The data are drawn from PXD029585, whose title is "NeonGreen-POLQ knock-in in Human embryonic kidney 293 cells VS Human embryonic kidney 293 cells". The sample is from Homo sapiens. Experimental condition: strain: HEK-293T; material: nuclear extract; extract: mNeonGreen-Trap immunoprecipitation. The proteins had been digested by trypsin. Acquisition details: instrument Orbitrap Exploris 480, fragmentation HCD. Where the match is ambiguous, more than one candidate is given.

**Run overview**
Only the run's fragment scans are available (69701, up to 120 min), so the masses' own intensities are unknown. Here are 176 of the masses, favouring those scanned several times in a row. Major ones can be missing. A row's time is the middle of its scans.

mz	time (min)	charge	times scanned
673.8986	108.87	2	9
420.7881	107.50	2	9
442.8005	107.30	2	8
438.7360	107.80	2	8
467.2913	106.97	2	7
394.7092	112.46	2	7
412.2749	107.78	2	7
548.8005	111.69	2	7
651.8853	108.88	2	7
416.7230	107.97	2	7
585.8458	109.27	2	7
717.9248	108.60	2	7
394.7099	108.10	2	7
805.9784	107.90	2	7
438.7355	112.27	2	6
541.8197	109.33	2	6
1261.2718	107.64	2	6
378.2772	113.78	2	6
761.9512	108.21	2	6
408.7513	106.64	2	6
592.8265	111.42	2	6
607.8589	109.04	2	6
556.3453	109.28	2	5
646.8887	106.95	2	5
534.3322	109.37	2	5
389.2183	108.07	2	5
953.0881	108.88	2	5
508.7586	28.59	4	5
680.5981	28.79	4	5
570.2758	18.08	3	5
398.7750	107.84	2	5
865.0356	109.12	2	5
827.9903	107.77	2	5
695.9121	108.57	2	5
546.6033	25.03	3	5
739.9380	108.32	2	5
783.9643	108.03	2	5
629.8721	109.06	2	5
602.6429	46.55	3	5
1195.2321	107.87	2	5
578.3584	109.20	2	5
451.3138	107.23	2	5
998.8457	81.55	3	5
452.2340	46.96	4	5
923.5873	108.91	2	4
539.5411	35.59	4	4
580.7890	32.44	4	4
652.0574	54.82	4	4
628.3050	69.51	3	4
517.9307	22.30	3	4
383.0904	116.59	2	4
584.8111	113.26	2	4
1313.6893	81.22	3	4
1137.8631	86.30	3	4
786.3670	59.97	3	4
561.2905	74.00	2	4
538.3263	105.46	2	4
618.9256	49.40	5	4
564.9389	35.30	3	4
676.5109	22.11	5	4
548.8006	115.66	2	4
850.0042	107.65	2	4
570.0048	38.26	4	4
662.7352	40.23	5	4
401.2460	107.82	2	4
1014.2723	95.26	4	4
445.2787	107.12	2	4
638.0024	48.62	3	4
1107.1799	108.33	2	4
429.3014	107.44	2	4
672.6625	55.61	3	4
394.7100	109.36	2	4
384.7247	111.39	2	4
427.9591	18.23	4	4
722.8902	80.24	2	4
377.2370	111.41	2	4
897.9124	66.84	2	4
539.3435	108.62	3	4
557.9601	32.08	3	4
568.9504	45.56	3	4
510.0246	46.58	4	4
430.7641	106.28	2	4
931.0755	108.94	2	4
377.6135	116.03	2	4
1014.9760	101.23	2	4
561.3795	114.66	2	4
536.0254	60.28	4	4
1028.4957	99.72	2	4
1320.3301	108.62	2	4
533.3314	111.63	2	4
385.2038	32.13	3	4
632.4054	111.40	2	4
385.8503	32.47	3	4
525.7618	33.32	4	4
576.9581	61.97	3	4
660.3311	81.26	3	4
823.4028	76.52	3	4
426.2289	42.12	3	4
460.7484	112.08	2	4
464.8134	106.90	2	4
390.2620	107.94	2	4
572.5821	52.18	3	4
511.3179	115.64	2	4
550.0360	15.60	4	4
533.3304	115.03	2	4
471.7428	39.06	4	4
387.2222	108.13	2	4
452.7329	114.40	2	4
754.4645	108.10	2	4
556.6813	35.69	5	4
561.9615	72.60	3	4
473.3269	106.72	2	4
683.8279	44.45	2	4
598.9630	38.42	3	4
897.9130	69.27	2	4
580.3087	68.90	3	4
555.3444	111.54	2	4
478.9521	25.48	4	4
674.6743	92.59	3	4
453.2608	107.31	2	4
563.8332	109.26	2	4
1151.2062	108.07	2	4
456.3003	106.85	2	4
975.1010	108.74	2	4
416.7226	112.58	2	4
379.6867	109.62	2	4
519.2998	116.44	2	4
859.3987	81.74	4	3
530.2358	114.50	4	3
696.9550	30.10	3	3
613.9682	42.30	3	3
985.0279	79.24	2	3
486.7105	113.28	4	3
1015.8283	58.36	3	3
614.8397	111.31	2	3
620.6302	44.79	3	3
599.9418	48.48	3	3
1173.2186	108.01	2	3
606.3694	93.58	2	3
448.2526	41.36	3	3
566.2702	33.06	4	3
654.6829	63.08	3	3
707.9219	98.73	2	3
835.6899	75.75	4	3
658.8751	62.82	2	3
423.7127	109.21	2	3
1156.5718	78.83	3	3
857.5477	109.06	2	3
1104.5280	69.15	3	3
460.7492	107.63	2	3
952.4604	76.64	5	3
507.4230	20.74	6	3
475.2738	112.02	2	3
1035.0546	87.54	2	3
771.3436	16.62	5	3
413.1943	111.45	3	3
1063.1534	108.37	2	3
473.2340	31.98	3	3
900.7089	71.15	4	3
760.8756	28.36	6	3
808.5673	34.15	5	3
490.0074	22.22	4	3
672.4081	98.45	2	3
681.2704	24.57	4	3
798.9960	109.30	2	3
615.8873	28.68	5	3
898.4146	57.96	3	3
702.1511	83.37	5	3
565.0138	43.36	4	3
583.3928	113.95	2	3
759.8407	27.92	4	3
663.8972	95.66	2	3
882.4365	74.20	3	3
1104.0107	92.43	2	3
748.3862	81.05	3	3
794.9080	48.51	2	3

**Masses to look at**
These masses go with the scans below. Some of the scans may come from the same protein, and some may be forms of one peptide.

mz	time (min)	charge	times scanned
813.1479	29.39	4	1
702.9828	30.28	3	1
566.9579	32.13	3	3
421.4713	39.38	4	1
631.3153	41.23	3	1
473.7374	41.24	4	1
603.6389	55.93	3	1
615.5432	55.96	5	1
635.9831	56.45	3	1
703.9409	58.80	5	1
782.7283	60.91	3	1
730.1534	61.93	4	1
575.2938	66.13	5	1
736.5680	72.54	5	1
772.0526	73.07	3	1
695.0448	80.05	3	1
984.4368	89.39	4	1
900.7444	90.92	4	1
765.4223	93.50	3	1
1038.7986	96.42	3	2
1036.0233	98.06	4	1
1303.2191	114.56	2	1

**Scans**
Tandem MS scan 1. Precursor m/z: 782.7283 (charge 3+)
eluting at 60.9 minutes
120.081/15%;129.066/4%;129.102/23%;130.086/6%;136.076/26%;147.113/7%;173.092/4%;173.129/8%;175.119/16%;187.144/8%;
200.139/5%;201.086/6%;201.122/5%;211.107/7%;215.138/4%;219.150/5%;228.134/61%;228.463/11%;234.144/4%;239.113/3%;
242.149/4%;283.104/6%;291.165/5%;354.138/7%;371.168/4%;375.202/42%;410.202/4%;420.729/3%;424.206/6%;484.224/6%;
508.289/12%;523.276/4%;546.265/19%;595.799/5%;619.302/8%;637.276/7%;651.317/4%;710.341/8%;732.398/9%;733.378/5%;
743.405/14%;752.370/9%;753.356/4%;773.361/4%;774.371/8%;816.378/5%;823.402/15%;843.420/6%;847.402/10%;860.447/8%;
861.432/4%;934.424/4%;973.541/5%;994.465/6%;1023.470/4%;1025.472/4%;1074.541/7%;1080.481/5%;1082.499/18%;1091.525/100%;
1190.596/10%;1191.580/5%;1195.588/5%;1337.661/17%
Sequence: SFRDFKVQ[+0.9840]FVPFHSDLGYR
How sure: 75%
Runners-up: SFRDFKVQFVPFHSDLGYR isolated at M+1 10%
The 1 Da shift has two readings: isotope or deamidation.
From: Lysophosphatidylserine lipase ABHD12 (ABHD12, Q8N2K0)
Peak identities (first sequence): y9 = 1091.53, imm Y = 136.08, y9^2 = 546.27, y11 = 1337.66, y1 = 175.12, imm F = 120.08, y4 = 508.29, y7 = 847.40, y10 = 1190.60, y6 = 710.34, y7^2 = 424.21, y8 = 994.47, y10^2 = 595.80

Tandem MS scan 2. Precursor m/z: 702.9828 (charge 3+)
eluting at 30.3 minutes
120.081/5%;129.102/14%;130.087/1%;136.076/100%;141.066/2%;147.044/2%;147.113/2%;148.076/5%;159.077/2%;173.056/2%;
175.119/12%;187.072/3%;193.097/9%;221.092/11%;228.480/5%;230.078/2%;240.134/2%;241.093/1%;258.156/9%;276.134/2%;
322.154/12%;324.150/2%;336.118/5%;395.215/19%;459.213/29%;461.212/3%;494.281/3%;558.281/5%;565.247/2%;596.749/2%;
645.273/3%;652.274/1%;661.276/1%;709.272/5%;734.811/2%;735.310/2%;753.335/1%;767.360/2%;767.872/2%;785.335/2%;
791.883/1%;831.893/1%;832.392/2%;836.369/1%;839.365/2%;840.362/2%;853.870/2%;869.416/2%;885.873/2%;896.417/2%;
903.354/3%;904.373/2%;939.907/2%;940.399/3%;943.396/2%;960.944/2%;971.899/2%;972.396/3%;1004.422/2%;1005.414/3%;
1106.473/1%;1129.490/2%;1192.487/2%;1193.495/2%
Sequence: GEEEEADLERKEAEESEK
How sure: 90%
Runners-up: none close
From: Paired box protein Pax-3 (PAX3, P23760)
Peak identities: y1-H2O = 129.10, b17-NH3^2 = 972.40, b2 = 187.07, a2 = 159.08, b17-H2O^2 = 971.90, y14^2 isotope = 832.39, y16^2 = 960.94, y15^2 = 896.42, b13-NH3^2 = 735.31, y1 = 147.11, y13^2 = 767.36, y14^2 = 831.89, y1-NH3 = 130.09

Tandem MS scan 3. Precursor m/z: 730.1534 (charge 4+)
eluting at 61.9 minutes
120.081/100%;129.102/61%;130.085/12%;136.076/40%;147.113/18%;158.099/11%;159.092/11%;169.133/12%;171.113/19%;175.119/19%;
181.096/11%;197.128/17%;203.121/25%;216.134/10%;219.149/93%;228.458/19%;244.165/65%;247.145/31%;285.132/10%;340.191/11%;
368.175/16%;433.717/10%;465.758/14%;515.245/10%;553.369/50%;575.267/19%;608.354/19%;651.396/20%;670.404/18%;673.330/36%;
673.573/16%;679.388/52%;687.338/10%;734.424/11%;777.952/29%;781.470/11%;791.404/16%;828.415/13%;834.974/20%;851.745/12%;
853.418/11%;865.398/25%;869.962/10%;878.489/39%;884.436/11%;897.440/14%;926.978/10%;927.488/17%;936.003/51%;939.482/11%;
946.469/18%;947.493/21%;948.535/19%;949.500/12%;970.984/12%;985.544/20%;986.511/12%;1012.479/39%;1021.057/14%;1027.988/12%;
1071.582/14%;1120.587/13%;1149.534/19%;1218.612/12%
Sequence: GRPPSIAPTAVDSNSQTLQPITLELRR
How sure: 90%
Runners-up: none close
From: PHD finger protein 20 (PHF20, Q9BVI0)
Peak identities: b7 = 679.39, y16^2 = 936.00, y15^2 = 878.49, y13^2 = 777.95, y14^2 = 834.97, y17^2 = 985.54, a7 = 651.40, y1 = 175.12, b6 = 608.35, b10 = 948.54, y11^2 = 670.40, y16-NH3^2 = 927.49, y18^2 = 1021.06, y19^2 = 1071.58, b10-H2O^2 = 465.76
Apparently also in the isolation window: MVHFLTHYADKIESVHFSDQFSGPK [z=4] - y1 = 147.11, y2 = 244.17, b3 = 368.18, b4 = 515.25, y9 = 1012.48, y10 = 1149.53

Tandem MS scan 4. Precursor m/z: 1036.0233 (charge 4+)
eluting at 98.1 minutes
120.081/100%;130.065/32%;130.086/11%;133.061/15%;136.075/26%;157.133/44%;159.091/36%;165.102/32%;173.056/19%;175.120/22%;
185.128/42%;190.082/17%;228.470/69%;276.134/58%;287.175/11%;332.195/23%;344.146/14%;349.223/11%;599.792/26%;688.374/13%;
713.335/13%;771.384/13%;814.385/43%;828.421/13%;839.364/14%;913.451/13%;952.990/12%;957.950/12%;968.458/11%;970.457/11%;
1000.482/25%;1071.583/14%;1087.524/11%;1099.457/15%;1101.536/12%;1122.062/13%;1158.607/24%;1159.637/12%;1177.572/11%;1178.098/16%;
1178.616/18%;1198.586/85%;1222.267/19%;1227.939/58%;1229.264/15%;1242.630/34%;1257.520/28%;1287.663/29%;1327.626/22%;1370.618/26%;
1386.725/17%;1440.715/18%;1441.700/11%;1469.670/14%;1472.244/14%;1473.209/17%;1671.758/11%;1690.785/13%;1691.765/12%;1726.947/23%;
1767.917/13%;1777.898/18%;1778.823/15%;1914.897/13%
Sequence: ALFQPLTPGSREFEDVVNILHSSYLEPTSVTNFNYR
How sure: 90%
Runners-up: none close
From: Protein TASOR (TASOR, Q9UK61)
Peak identities: imm F = 120.08, y10 = 1198.59, y32^3 = 1227.94, int FQ = 276.13, a2 = 157.13, y6 = 814.39, b2 = 185.13, imm Y = 136.08, y10^2 = 599.79, y8 = 1000.48, b3 = 332.20, y1 = 175.12, y11 = 1327.63, y12 = 1440.72, b26^2 = 1472.24, int EDV = 344.15, y7 = 913.45, y16 = 1914.90, y14 = 1690.79, y5 = 713.34, y9 = 1101.54, y16^2 = 957.95
Apparently also in the isolation window: TLNASDVLSAMEEMEFQR [z=2] - y6 = 839.36, y8 = 1099.46, y10 = 1257.52, y12 = 1469.67

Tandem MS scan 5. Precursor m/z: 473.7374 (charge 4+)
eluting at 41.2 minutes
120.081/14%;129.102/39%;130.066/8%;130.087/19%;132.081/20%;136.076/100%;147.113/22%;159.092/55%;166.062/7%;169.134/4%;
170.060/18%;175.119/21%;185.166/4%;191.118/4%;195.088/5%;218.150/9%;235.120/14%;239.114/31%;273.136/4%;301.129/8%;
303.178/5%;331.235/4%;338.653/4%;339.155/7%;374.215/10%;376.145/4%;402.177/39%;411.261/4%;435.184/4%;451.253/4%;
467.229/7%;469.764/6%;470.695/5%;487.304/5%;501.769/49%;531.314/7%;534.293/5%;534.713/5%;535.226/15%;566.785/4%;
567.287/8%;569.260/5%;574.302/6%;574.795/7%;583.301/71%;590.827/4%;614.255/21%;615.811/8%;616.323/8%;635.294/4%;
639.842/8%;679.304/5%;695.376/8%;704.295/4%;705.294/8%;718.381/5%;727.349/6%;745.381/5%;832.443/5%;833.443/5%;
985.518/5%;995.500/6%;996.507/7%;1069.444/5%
Sequence: THYPDIYTREELAQR
How sure: 99%
Runners-up: none close
From: Paired box protein Pax-3 (PAX3, P23760) (or a close relative)
Peak identities: imm Y = 136.08, y9^2 = 583.30, y8^2 = 501.77, b3 = 402.18, b2 = 239.11, y1 = 175.12, b5 = 614.26, y3 = 374.22, int HY = 301.13, y10^2 = 639.84, y9-NH3^2 = 574.80, y9-H2O^2 = 574.30, b6 = 727.35, y6 = 745.38, y2 = 303.18, y4 = 487.30, y8-NH3 = 985.52, int HY-CO = 273.14

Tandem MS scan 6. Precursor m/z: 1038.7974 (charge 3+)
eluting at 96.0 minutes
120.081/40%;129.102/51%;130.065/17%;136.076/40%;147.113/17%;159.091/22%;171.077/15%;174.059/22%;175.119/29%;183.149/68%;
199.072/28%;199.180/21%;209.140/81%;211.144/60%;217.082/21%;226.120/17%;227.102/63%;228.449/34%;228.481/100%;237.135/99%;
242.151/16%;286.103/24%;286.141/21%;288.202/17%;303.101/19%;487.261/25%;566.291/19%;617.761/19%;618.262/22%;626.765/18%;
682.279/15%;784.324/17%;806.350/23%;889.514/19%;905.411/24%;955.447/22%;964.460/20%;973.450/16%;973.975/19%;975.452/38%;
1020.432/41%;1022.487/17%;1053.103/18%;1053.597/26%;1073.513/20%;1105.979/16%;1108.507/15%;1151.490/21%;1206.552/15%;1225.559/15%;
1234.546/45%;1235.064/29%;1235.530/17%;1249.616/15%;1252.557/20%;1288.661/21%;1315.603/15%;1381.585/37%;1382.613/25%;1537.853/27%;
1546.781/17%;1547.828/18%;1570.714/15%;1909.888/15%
Sequence: HVPNNEDVDMTELGDLFM[+15.9949]HLSGVESSEP
How sure: 90%
Runners-up: none close
From: E3 ubiquitin-protein ligase makorin-2 (MKRN2, Q9H000)
Peak identities: b2 = 237.14, a2 = 209.14, y2-H2O = 227.10, b22^2 = 1234.55, b9 = 1020.43, imm F = 120.08, b12 = 1381.59, b8 = 905.41, b7 = 806.35, b11-NH3^2 = 618.26, int LGD = 286.14, b10 = 1151.49, b11-H2O^2 = 617.76, b11^2 = 626.77, b19^2 = 1105.98, y18-H2O^2 = 973.45, b22-H2O^2 = 1225.56, b12-H2O^2 = 682.28

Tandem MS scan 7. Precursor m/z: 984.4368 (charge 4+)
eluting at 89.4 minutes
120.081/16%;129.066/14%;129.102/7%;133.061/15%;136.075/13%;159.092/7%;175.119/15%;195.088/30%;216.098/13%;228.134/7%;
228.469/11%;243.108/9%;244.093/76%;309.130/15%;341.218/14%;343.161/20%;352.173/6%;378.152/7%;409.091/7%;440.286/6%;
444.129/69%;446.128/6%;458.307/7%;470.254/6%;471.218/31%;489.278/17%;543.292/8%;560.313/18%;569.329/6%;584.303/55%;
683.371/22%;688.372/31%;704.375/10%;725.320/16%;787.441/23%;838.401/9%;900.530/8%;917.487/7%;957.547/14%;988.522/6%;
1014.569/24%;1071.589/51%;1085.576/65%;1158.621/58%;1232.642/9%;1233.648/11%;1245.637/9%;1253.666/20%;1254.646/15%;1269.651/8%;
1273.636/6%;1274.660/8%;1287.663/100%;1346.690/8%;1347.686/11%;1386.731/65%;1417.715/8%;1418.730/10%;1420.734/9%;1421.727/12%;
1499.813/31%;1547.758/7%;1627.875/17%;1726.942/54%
Sequence: GSWEQDFGHPVSQESSWSQEYSFGPSAVLGDFGSSR
How sure: 60%
Runners-up: none close
From: SURP and G-patch domain-containing protein 2 (SUGP2, Q8IX01), if the peptide is right
Peak identities: imm F = 120.08, y7 = 725.32, y1 = 175.12, imm Y = 136.08, y8 = 838.40, imm W = 159.09

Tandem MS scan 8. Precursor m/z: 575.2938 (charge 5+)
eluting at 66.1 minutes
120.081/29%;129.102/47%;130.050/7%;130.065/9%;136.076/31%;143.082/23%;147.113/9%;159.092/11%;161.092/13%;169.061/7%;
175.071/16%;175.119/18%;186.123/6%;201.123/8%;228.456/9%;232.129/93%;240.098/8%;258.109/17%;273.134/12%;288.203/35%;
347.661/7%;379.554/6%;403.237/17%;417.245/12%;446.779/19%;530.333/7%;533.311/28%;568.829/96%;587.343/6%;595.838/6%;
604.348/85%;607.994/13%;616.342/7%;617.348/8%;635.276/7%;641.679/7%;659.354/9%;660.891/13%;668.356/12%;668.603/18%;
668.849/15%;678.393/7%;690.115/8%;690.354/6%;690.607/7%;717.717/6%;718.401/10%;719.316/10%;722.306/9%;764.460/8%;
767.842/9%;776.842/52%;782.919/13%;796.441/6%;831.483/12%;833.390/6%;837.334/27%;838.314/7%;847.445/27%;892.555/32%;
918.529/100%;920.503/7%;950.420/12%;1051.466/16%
Sequence: NWYPAHIEDIDYEEGKVLIHFKR
How sure: 60%
Runners-up: none close
From: PHD finger protein 20 (PHF20, Q9BVI0), if the peptide is right
Peak identities: imm Y = 136.08, imm F = 120.08, y1 = 175.12, a2 = 273.13, imm W = 159.09, y11^2 = 678.39, y4 = 587.34

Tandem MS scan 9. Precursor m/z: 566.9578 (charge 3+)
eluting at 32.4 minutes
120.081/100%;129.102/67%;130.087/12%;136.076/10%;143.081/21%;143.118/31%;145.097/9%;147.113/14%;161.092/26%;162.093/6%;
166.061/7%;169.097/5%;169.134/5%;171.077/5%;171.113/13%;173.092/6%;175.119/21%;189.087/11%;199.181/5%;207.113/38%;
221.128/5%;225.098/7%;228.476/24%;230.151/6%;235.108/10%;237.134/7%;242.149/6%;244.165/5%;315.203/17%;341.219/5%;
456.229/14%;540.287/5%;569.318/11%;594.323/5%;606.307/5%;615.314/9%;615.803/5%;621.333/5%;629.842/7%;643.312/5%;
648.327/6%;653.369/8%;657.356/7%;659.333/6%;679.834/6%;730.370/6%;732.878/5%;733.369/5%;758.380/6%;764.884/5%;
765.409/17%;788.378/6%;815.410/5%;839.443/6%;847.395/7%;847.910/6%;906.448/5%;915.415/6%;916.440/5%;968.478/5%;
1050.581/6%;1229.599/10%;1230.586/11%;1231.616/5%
Sequence: GIAVM[+15.9949]DKEGNVLGHSR
How sure: 99%
Runners-up: none close
From: Sideroflexin-4 (SFXN4, Q6P4A7)
Peak identities: a2 = 143.12, y1 = 175.12, y7-NH3 = 765.41, y4 = 456.23, b2 = 171.11, y5 = 569.32, b3 = 242.15, y12^2 = 679.83, y8 = 839.44, y10-NH3^2 = 540.29, y14^2 = 764.88, b4 = 341.22, y14-CH4SO^2 = 732.88, y11^2 = 606.31, y9 = 968.48
Apparently also in the isolation window: STFSFSM[+15.9949]TKPSEKESEQPAK [z=4] - y1 = 147.11, b2 = 189.09, y3 = 315.20, y6 = 659.33, y7 = 788.38, y11 = 1229.60

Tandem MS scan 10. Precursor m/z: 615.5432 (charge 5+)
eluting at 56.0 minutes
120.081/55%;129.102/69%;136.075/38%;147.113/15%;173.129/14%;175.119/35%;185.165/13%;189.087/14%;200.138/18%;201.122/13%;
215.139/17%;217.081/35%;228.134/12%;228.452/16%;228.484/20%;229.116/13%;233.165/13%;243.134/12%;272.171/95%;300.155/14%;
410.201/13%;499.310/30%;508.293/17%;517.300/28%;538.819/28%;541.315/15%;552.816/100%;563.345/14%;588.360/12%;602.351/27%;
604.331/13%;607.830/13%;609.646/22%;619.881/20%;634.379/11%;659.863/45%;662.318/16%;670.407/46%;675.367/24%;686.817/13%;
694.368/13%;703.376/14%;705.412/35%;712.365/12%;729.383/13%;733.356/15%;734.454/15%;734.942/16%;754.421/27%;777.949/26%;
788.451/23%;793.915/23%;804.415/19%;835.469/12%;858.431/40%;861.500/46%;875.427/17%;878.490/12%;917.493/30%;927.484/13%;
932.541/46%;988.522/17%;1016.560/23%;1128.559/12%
Against scan 3, the neutral mass is about 156.10 Da heavier. Recurring here: scan 3's y1, y11^2, y13^2 and y15^2.
Sequence: RGRPPSIAPTAVDSNSQTLQPITLELRR
How sure: 90%
Runners-up: none close
From: PHD finger protein 20 (PHF20, Q9BVI0)
Peak identities: b11^2 = 552.82, b9 = 932.54, y11^2 = 670.41, b13^2 = 659.86, y1 = 175.12, y8^2 = 499.31, b10^2 = 517.30, b12^2 = 602.35, y13^2 = 777.95, b10-NH3 = 1016.56, y10^2 = 619.88, b10-H2O^2 = 508.29, b14^2 = 703.38, y9^2 = 563.35, b14-H2O^2 = 694.37, y16-NH3^2 = 927.48, y15^2 = 878.49
Apparently also in the isolation window: EGIAGVAVSSITK [z=2] - y1 = 147.11, b3 = 300.16, y6 = 634.38, y7 = 705.41, y9 = 861.50

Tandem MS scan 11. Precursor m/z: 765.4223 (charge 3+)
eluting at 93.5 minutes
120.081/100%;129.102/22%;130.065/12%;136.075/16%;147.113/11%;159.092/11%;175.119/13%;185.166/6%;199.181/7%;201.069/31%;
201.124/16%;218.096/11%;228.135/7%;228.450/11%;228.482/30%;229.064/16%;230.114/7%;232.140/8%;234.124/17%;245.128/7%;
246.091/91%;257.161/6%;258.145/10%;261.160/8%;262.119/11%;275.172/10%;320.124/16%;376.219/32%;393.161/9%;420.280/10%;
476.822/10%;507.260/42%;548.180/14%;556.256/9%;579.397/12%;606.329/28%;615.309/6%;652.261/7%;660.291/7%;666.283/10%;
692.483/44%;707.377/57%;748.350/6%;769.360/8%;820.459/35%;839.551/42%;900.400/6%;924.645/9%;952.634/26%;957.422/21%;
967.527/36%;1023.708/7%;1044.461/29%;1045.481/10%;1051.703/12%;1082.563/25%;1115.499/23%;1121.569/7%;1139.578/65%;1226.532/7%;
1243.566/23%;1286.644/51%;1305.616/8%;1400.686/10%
Sequence: RLLPVIFLVQASGMNVYMSR
How sure: 99%
Runners-up: none close
From: Sideroflexin-4 (SFXN4, Q6P4A7)
Peak identities: imm F = 120.08, b6 = 692.48, b7 = 839.55, y9 = 1044.46, b8 = 952.63, y10 = 1115.50, y11 = 1243.57, y8 = 957.42, imm Y = 136.08, y1 = 175.12, b9 = 1051.70, b5 = 579.40, b8^2 = 476.82, b7^2 = 420.28, y4 = 556.26, a8 = 924.65, y6 = 769.36, y11-NH3 = 1226.53, a9 = 1023.71, y2-NH3 = 245.13, y7 = 900.40
Apparently also in the isolation window: MNFGDFLTVMTQK [z=2] - y1 = 147.11, b2 = 246.09, y2 = 275.17, y3 = 376.22, b3 = 393.16, y4 = 507.26, y5 = 606.33, y6 = 707.38, y7 = 820.46, y8 = 967.53, y9 = 1082.56, y10 = 1139.58, y11 = 1286.64, y12 = 1400.69

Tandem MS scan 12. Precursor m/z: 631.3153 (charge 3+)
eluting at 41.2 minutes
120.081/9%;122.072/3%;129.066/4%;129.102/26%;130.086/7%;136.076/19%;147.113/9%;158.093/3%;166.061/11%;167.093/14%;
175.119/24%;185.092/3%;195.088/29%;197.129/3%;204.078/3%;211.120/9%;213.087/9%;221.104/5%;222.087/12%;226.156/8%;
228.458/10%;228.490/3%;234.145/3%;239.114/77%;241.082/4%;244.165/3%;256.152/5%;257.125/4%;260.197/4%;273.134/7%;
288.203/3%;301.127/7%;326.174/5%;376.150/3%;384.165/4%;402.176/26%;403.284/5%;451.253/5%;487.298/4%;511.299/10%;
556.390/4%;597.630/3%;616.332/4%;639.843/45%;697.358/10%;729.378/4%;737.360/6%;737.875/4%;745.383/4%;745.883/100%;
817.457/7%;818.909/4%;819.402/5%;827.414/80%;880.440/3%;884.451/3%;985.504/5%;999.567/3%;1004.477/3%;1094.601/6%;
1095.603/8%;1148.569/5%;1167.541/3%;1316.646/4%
The same neutral mass as scan 5, at another charge and at about the same time. Shared peaks include that scan's b2, b3, y1, y4, y6 and y10^2.
Sequence: THYPDIYTREELAQR
How sure: 99%
Runners-up: none close
From: Paired box protein Pax-3 (PAX3, P23760) (or a close relative)
Peak identities: y12^2 = 745.88, y13^2 = 827.41, b2 = 239.11, y10^2 = 639.84, b3 = 402.18, y1 = 175.12, imm Y = 136.08, y11^2 = 697.36, a2 = 211.12, int PD = 213.09, int HY = 301.13, int HY-CO = 273.13, y9-NH3 = 1148.57, b2-H2O = 221.10, y8-NH3 = 985.50, y4 = 487.30, b3-H2O = 384.17, y6 = 745.38, int YPD = 376.15, y14^3 = 597.63, int PD-CO = 185.09, y1-NH3 = 158.09, y7-NH3 = 884.45

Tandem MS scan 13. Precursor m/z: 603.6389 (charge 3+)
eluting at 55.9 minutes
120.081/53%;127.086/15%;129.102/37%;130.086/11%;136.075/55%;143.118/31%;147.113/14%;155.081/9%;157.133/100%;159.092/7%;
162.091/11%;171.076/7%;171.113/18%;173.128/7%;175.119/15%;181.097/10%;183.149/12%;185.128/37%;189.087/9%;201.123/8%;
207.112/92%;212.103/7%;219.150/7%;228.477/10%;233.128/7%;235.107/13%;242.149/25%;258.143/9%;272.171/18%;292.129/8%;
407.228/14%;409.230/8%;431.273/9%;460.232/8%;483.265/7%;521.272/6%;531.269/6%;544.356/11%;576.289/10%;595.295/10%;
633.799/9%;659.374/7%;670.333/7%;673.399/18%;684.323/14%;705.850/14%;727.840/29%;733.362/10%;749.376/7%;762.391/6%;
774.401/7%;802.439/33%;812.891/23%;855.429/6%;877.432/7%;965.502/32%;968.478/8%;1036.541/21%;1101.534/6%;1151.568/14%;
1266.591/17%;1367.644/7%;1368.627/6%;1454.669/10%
Sequence: ALGLSTDDAYEELRQK
How sure: 99%
Runners-up: none close
From: Protein TASOR (TASOR, Q9UK61)
Peak identities: a2 = 157.13, imm Y = 136.08, b2 = 185.13, y1-H2O = 129.10, y6 = 802.44, y7 = 965.50, int LG-CO = 143.12, y12^2 = 727.84, b3 = 242.15, y14^2 = 812.89, y8 = 1036.54, int LG = 171.11, y5 = 673.40, y10 = 1266.59, y1 = 147.11, y9 = 1151.57, y11^2 = 684.32, y4 = 544.36, y1-NH3 = 130.09, y12 = 1454.67, y9^2 = 576.29, y2-NH3 = 258.14, y3 = 431.27, y10^2 = 633.80, int ST = 189.09, int LS = 201.12, int ST-H2O = 171.08, y11 = 1367.64, int LS-CO = 173.13
Apparently also in the isolation window: SFGPNSLLMHQVSHQVENPYK [z=4] - b2 = 235.11, b3 = 292.13, y3 = 407.23, y4 = 521.27, y9 = 1101.53

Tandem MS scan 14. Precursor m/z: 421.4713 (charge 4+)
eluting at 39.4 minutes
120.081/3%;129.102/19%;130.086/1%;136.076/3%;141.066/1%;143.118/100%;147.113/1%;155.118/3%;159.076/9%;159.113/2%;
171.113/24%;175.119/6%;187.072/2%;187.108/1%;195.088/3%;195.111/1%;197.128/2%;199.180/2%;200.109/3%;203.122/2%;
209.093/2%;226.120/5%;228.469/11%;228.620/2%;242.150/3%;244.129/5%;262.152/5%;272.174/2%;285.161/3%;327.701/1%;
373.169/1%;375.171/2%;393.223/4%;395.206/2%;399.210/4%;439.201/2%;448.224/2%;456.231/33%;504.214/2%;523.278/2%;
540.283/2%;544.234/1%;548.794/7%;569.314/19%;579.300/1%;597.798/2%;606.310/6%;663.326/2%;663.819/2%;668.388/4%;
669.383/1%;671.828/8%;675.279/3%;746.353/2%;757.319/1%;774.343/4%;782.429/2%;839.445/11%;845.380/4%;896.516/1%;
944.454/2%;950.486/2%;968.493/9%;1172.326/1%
Compared with scan 9, this peptide measures about 16.00 Da lighter. The peaks in common include scan 9's b2, b3, y1, y4, y5, y8, y9 and y11^2. Shifted by that mass, divided by the ion's charge: scan 9's y12^2 to 671.83.
Sequence: GIAVMDKEGNVLGHSR
How sure: 99%
Runners-up: none close
From: Sideroflexin-4 (SFXN4, Q6P4A7)
Peak identities: a2 = 143.12, y4 = 456.23, b2 = 171.11, y5 = 569.31, y8 = 839.45, int EG-CO = 159.08, y9 = 968.49, y12^2 = 671.83, y10^2 = 548.79, y11^2 = 606.31, y1 = 175.12, int DK = 244.13, y2 = 262.15, y3 = 399.21, y6 = 668.39, b3 = 242.15, int GH = 195.09, y3^2 = 200.11, y5^2 = 285.16, y7 = 782.43, y4^2 = 228.62, int EG = 187.07, int MDKE = 504.21, y12^3 = 448.22, y10-NH3^2 = 540.28, y12-NH3^2 = 663.33, y11-NH3^2 = 597.80, y4-NH3 = 439.20, y9-H2O = 950.49, int LGHS = 395.21, int MDK = 375.17

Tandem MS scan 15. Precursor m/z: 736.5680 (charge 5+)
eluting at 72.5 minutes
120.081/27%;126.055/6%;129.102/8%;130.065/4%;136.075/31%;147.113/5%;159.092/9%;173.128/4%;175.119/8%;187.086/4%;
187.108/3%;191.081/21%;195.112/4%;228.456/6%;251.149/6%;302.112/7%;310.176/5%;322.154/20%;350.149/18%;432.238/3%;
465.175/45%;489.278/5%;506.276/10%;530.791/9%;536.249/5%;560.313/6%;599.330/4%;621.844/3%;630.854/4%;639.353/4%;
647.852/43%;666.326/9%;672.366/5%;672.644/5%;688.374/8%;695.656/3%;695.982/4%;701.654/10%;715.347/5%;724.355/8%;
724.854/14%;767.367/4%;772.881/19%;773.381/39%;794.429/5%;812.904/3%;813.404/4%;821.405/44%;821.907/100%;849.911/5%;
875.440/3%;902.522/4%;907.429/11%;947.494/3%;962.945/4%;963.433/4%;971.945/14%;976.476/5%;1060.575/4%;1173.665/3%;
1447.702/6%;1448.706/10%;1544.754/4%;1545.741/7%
Sequence: LHLKEDPNLISVNNFEDCSLCPSVPIEHGFRR
How sure: 90%
Runners-up: none close
From: Protein TASOR (TASOR, Q9UK61)
Peak identities: y11^2 = 647.85, imm F = 120.08, y8^2 = 506.28, b9^2 = 530.79, y1 = 175.12, b2 = 251.15, b14^2 = 794.43, y5 = 672.37, b9 = 1060.58, y10^2 = 599.33, b11^2 = 630.85, b10 = 1173.67, b8 = 947.49, b11-H2O^2 = 621.84, y11^3 = 432.24
Apparently also in the isolation window: YWDVPPPGFEHITPMQYK [z=3] - y1 = 147.11, y2 = 310.18, b2 = 350.15, b3 = 465.18, y5 = 666.33, y12 = 1447.70, y13 = 1544.75

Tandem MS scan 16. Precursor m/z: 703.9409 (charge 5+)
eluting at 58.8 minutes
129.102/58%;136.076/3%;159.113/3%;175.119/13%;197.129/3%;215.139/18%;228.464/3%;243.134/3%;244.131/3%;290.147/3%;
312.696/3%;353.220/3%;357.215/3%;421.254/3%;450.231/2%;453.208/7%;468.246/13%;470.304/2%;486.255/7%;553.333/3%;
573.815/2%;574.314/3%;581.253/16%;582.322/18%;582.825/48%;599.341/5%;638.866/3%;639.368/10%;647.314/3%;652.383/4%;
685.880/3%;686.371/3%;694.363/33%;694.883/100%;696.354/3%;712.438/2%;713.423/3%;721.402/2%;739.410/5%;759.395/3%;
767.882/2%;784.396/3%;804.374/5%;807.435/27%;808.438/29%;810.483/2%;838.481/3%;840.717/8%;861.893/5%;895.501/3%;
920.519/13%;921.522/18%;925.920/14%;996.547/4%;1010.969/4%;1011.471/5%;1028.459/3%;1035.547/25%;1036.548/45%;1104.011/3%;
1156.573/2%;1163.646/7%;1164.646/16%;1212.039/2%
Sequence: GIREPVSVGTPSEGEGLGADGQEHKEDTFDVFR
How sure: 90%
Runners-up: none close
From: SURP and G-patch domain-containing protein 2 (SUGP2, Q8IX01)
Peak identities: y16^2 = 925.92, y1 = 175.12, y23^3 = 840.72, y14^2 = 861.89, y13^2 = 804.37, y18^2 isotope = 1011.47, b7 = 739.41, b10 = 996.55, y18^2 = 1010.97, b6 = 652.38, b8 = 838.48, y3 = 421.25, y8 = 1028.46, b9 = 895.50, y6 = 784.40, y20^2 = 1104.01, y10^2 = 647.31, b7-H2O = 721.40, b16-H2O^2 = 767.88, a8 = 810.48, y22^2 = 1212.04, y9 = 1156.57

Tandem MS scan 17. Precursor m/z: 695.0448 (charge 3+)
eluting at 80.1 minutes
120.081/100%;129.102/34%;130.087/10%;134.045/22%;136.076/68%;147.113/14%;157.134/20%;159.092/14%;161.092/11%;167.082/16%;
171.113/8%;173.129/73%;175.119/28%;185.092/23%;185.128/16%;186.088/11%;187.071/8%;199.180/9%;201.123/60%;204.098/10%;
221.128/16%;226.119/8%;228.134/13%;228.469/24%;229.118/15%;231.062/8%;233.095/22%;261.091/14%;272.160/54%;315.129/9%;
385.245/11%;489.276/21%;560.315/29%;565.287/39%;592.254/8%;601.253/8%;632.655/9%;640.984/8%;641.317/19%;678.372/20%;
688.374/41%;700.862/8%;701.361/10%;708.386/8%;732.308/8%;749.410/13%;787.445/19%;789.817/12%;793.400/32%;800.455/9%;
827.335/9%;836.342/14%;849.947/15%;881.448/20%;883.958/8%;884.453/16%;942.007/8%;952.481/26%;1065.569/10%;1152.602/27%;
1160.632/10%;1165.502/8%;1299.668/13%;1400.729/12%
Sequence: SLALLGQTFSLASSFRQEK
How sure: 99%
Runners-up: none close
From: SURP and G-patch domain-containing protein 2 (SUGP2, Q8IX01)
Peak identities: imm F = 120.08, a2 = 173.13, b2 = 201.12, b3 = 272.16, y1-H2O = 129.10, y14^2 = 793.40, y4 = 560.32, y10 = 1152.60, y8 = 952.48, y7 = 881.45, int LA-CO = 157.13, int LA = 185.13, y15^2 = 849.95, y1 = 147.11, y11 = 1299.67, y12 = 1400.73, int GQ = 186.09, b4 = 385.25, y12^2 isotope = 701.36, y9 = 1065.57, y1-NH3 = 130.09, int LG = 171.11, y12^2 = 700.86, y17^2 = 942.01

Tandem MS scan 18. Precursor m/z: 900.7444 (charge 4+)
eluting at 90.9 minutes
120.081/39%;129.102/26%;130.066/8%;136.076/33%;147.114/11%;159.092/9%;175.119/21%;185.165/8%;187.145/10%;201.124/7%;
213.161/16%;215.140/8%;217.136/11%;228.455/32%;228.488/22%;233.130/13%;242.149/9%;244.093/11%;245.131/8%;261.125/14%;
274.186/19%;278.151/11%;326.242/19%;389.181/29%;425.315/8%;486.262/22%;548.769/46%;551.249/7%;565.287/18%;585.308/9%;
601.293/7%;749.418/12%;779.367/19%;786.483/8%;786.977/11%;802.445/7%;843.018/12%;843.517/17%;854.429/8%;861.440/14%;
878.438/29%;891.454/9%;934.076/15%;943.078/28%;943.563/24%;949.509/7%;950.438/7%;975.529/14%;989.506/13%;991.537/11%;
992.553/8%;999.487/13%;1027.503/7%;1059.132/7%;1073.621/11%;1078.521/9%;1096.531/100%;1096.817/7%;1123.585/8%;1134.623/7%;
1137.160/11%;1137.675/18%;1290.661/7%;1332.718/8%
Sequence: LVLVKPLGDRGYLFLLSPYQMVPPYEYQTAK isolated at M+1
How sure: 90%
Runners-up: none close
From: Protein TASOR (TASOR, Q9UK61)
Peak identities: y9 = 1096.53, y9^2 = 548.77, imm F = 120.08, imm Y = 136.08, int PYQ = 389.18, b17^2 = 943.08, y1-H2O = 129.10, b3 = 326.24, b15^2 isotope = 843.52, b2 = 213.16, b17-H2O^2 = 934.08, y8 = 999.49, b15^2 = 843.02, y1 = 147.11, b20^2 = 1137.16, y9-H2O = 1078.52, b14^2 = 786.48, b4 = 425.32, a2 = 185.17, y2-NH3 = 201.12

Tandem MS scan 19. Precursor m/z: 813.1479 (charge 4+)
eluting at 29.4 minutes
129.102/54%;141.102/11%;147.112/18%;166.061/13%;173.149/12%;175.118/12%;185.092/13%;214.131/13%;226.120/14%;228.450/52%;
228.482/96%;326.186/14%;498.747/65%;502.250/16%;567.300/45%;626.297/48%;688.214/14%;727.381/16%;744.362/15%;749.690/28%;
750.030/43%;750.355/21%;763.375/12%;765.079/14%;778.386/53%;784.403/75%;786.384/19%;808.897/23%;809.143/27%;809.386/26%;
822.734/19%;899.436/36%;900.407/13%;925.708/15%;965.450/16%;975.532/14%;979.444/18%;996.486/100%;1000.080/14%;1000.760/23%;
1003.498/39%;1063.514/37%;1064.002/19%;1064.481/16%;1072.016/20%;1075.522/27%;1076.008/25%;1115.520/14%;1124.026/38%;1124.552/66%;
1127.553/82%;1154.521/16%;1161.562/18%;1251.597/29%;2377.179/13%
Sequence: GRQPGAPGGPQPPGSDRNQCPAKPDGGGAPNGVR
How sure: 90%
Runners-up: none close
From: Sphingosine-1-phosphate phosphatase 1 (SGPP1, Q9BX95)
Peak identities: y11 = 996.49, b23^2 = 1127.55, y9 = 784.40, y11^2 = 498.75, b9 = 778.39, b6 = 567.30, y23^3 isotope = 750.03, b11 = 1003.50, y23^2 = 1124.03, b22^2 = 1063.51, y10 = 899.44, y23^3 = 749.69, y22^2 = 1075.52, p-NH3^4 isotope = 809.14, p-NH3^4 = 808.90, b25^3 = 822.73, b20^2 = 979.44, b11^2 = 502.25, y8 = 727.38, y23-NH3^2 = 1115.52, int QP = 226.12, b2 = 214.13, y1 = 175.12

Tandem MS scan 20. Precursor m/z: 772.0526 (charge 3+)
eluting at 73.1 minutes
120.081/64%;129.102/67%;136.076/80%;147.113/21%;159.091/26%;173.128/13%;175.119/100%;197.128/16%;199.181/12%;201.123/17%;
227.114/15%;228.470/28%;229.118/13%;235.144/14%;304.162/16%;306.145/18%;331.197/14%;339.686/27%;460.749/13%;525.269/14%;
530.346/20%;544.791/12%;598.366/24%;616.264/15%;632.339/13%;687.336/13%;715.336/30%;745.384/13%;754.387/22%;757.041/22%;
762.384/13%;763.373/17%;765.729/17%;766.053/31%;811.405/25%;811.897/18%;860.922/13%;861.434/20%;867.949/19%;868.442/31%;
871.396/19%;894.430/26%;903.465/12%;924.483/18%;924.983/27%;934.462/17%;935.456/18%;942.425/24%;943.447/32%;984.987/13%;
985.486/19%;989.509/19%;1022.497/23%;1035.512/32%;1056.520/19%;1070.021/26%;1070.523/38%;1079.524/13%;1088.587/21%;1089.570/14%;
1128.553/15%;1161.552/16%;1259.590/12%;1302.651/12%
Sequence: SRTTFTAEQLEELERAFER isolated at M+1
How sure: 99%
Runners-up: none close
From: Paired box protein Pax-3 (PAX3, P23760)
Peak identities: y1 = 175.12, imm F = 120.08, b18^2 isotope = 1070.52, y17^2 = 1035.51, y5^2 = 339.69, b8 = 894.43, b18^2 = 1070.02, b9 = 1022.50, y16^2 isotope = 985.49, y15^2 = 934.46, y2 = 304.16, y9-NH3 = 1161.55, b2-NH3 = 227.11, y8^2 = 525.27, y7^2 = 460.75, y16^2 = 984.99, y14^2 = 860.92, y7-NH3 = 903.47

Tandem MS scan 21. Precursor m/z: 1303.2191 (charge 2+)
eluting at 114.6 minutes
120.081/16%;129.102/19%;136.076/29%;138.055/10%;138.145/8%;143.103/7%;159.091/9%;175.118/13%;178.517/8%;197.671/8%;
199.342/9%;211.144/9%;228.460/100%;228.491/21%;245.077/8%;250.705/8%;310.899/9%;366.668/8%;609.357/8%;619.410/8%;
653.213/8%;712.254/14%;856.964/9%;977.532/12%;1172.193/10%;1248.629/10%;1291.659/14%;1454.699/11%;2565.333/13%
Sequence: none found

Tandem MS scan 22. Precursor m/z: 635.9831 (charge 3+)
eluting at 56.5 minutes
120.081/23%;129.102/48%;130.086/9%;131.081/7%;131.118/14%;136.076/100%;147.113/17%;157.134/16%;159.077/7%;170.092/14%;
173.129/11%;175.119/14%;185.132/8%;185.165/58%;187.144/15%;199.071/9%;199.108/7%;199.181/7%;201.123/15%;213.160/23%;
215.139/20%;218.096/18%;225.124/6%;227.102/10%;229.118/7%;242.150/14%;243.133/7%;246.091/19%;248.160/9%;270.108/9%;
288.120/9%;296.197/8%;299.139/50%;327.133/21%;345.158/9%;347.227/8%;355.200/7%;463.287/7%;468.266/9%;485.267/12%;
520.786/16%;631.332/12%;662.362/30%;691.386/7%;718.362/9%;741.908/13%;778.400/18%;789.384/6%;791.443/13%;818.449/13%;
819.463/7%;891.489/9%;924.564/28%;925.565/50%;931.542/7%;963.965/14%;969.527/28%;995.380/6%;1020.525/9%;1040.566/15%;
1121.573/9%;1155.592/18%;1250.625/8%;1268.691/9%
Sequence: IQSPTEETEIFYHRGV
How sure: 99%
Runners-up: none close
From: Sideroflexin-4 (SFXN4, Q6P4A7)
Peak identities: imm Y = 136.08, imm F = 120.08, y6 = 778.40, b2 = 242.15, y5 = 631.33, y9 = 1121.57, y4 = 468.27, y8 = 1020.53, y7 = 891.49, y10 = 1250.63, y13^2 = 789.38, b2-NH3 = 225.12

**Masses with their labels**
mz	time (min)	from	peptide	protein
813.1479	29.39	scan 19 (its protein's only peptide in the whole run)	GRQPGAPGGPQPPGSDRNQCPAKPDGGGAPNGVR	SGPP1 (rests on one peptide)
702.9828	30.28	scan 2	GEEEEADLERKEAEESEK	PAX3
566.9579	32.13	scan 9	GIAVM[+15.9949]DKEGNVLGHSR	SFXN4
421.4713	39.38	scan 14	GIAVMDKEGNVLGHSR	SFXN4
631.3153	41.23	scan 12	THYPDIYTREELAQR	PAX3 (or a close relative)
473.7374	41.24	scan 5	THYPDIYTREELAQR	PAX3 (or a close relative)
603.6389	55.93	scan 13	ALGLSTDDAYEELRQK	TASOR
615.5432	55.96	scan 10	RGRPPSIAPTAVDSNSQTLQPITLELRR	PHF20
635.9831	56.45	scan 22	IQSPTEETEIFYHRGV	SFXN4
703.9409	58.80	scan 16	GIREPVSVGTPSEGEGLGADGQEHKEDTFDVFR	SUGP2
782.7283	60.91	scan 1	SFRDFKVQ[+0.9840]FVPFHSDLGYR (uncertain)	ABHD12
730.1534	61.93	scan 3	GRPPSIAPTAVDSNSQTLQPITLELRR	PHF20
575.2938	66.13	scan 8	NWYPAHIEDIDYEEGKVLIHFKR (uncertain)	PHF20, if the peptide is right
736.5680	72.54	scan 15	LHLKEDPNLISVNNFEDCSLCPSVPIEHGFRR	TASOR
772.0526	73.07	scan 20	SRTTFTAEQLEELERAFER isolated at M+1	PAX3
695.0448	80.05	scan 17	SLALLGQTFSLASSFRQEK	SUGP2
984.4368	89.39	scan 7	GSWEQDFGHPVSQESSWSQEYSFGPSAVLGDFGSSR (uncertain)	SUGP2, if the peptide is right
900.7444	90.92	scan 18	LVLVKPLGDRGYLFLLSPYQMVPPYEYQTAK isolated at M+1	TASOR
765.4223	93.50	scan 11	RLLPVIFLVQASGMNVYMSR	SFXN4
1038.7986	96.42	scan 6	HVPNNEDVDMTELGDLFM[+15.9949]HLSGVESSEP	MKRN2
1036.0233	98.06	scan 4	ALFQPLTPGSREFEDVVNILHSSYLEPTSVTNFNYR	TASOR
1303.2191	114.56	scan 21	unlabelled	-

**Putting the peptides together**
- Scans 2, 5, 12 and 20: 3 peptides of Paired box protein Pax-3 (PAX3, P23760). These scans cover residues 165-182 and 222-255 of its 479 residues. 1 of the peptides could also come from a close relative.
- Scans 3 and 10: 2 peptides of PHD finger protein 20 (PHF20, Q9BVI0). These scans cover residues 260-287 of its 1012 residues. Scan 8 may belong here too.
- Scans 4, 13, 15 and 18: 4 peptides of Protein TASOR (TASOR, Q9UK61). These scans cover residues 111-146, 456-486, 796-811 and 869-900 of its 1670 residues.
- Scans 9, 11, 14 and 22: 3 peptides of Sideroflexin-4 (SFXN4, Q6P4A7). These scans cover residues 198-217, 224-239 and 322-337 of its 337 residues.
- Scans 16 and 17: 2 peptides of SURP and G-patch domain-containing protein 2 (SUGP2, Q8IX01). These scans cover residues 479-497 and 1036-1068 of its 1082 residues. Scan 7 may belong here too.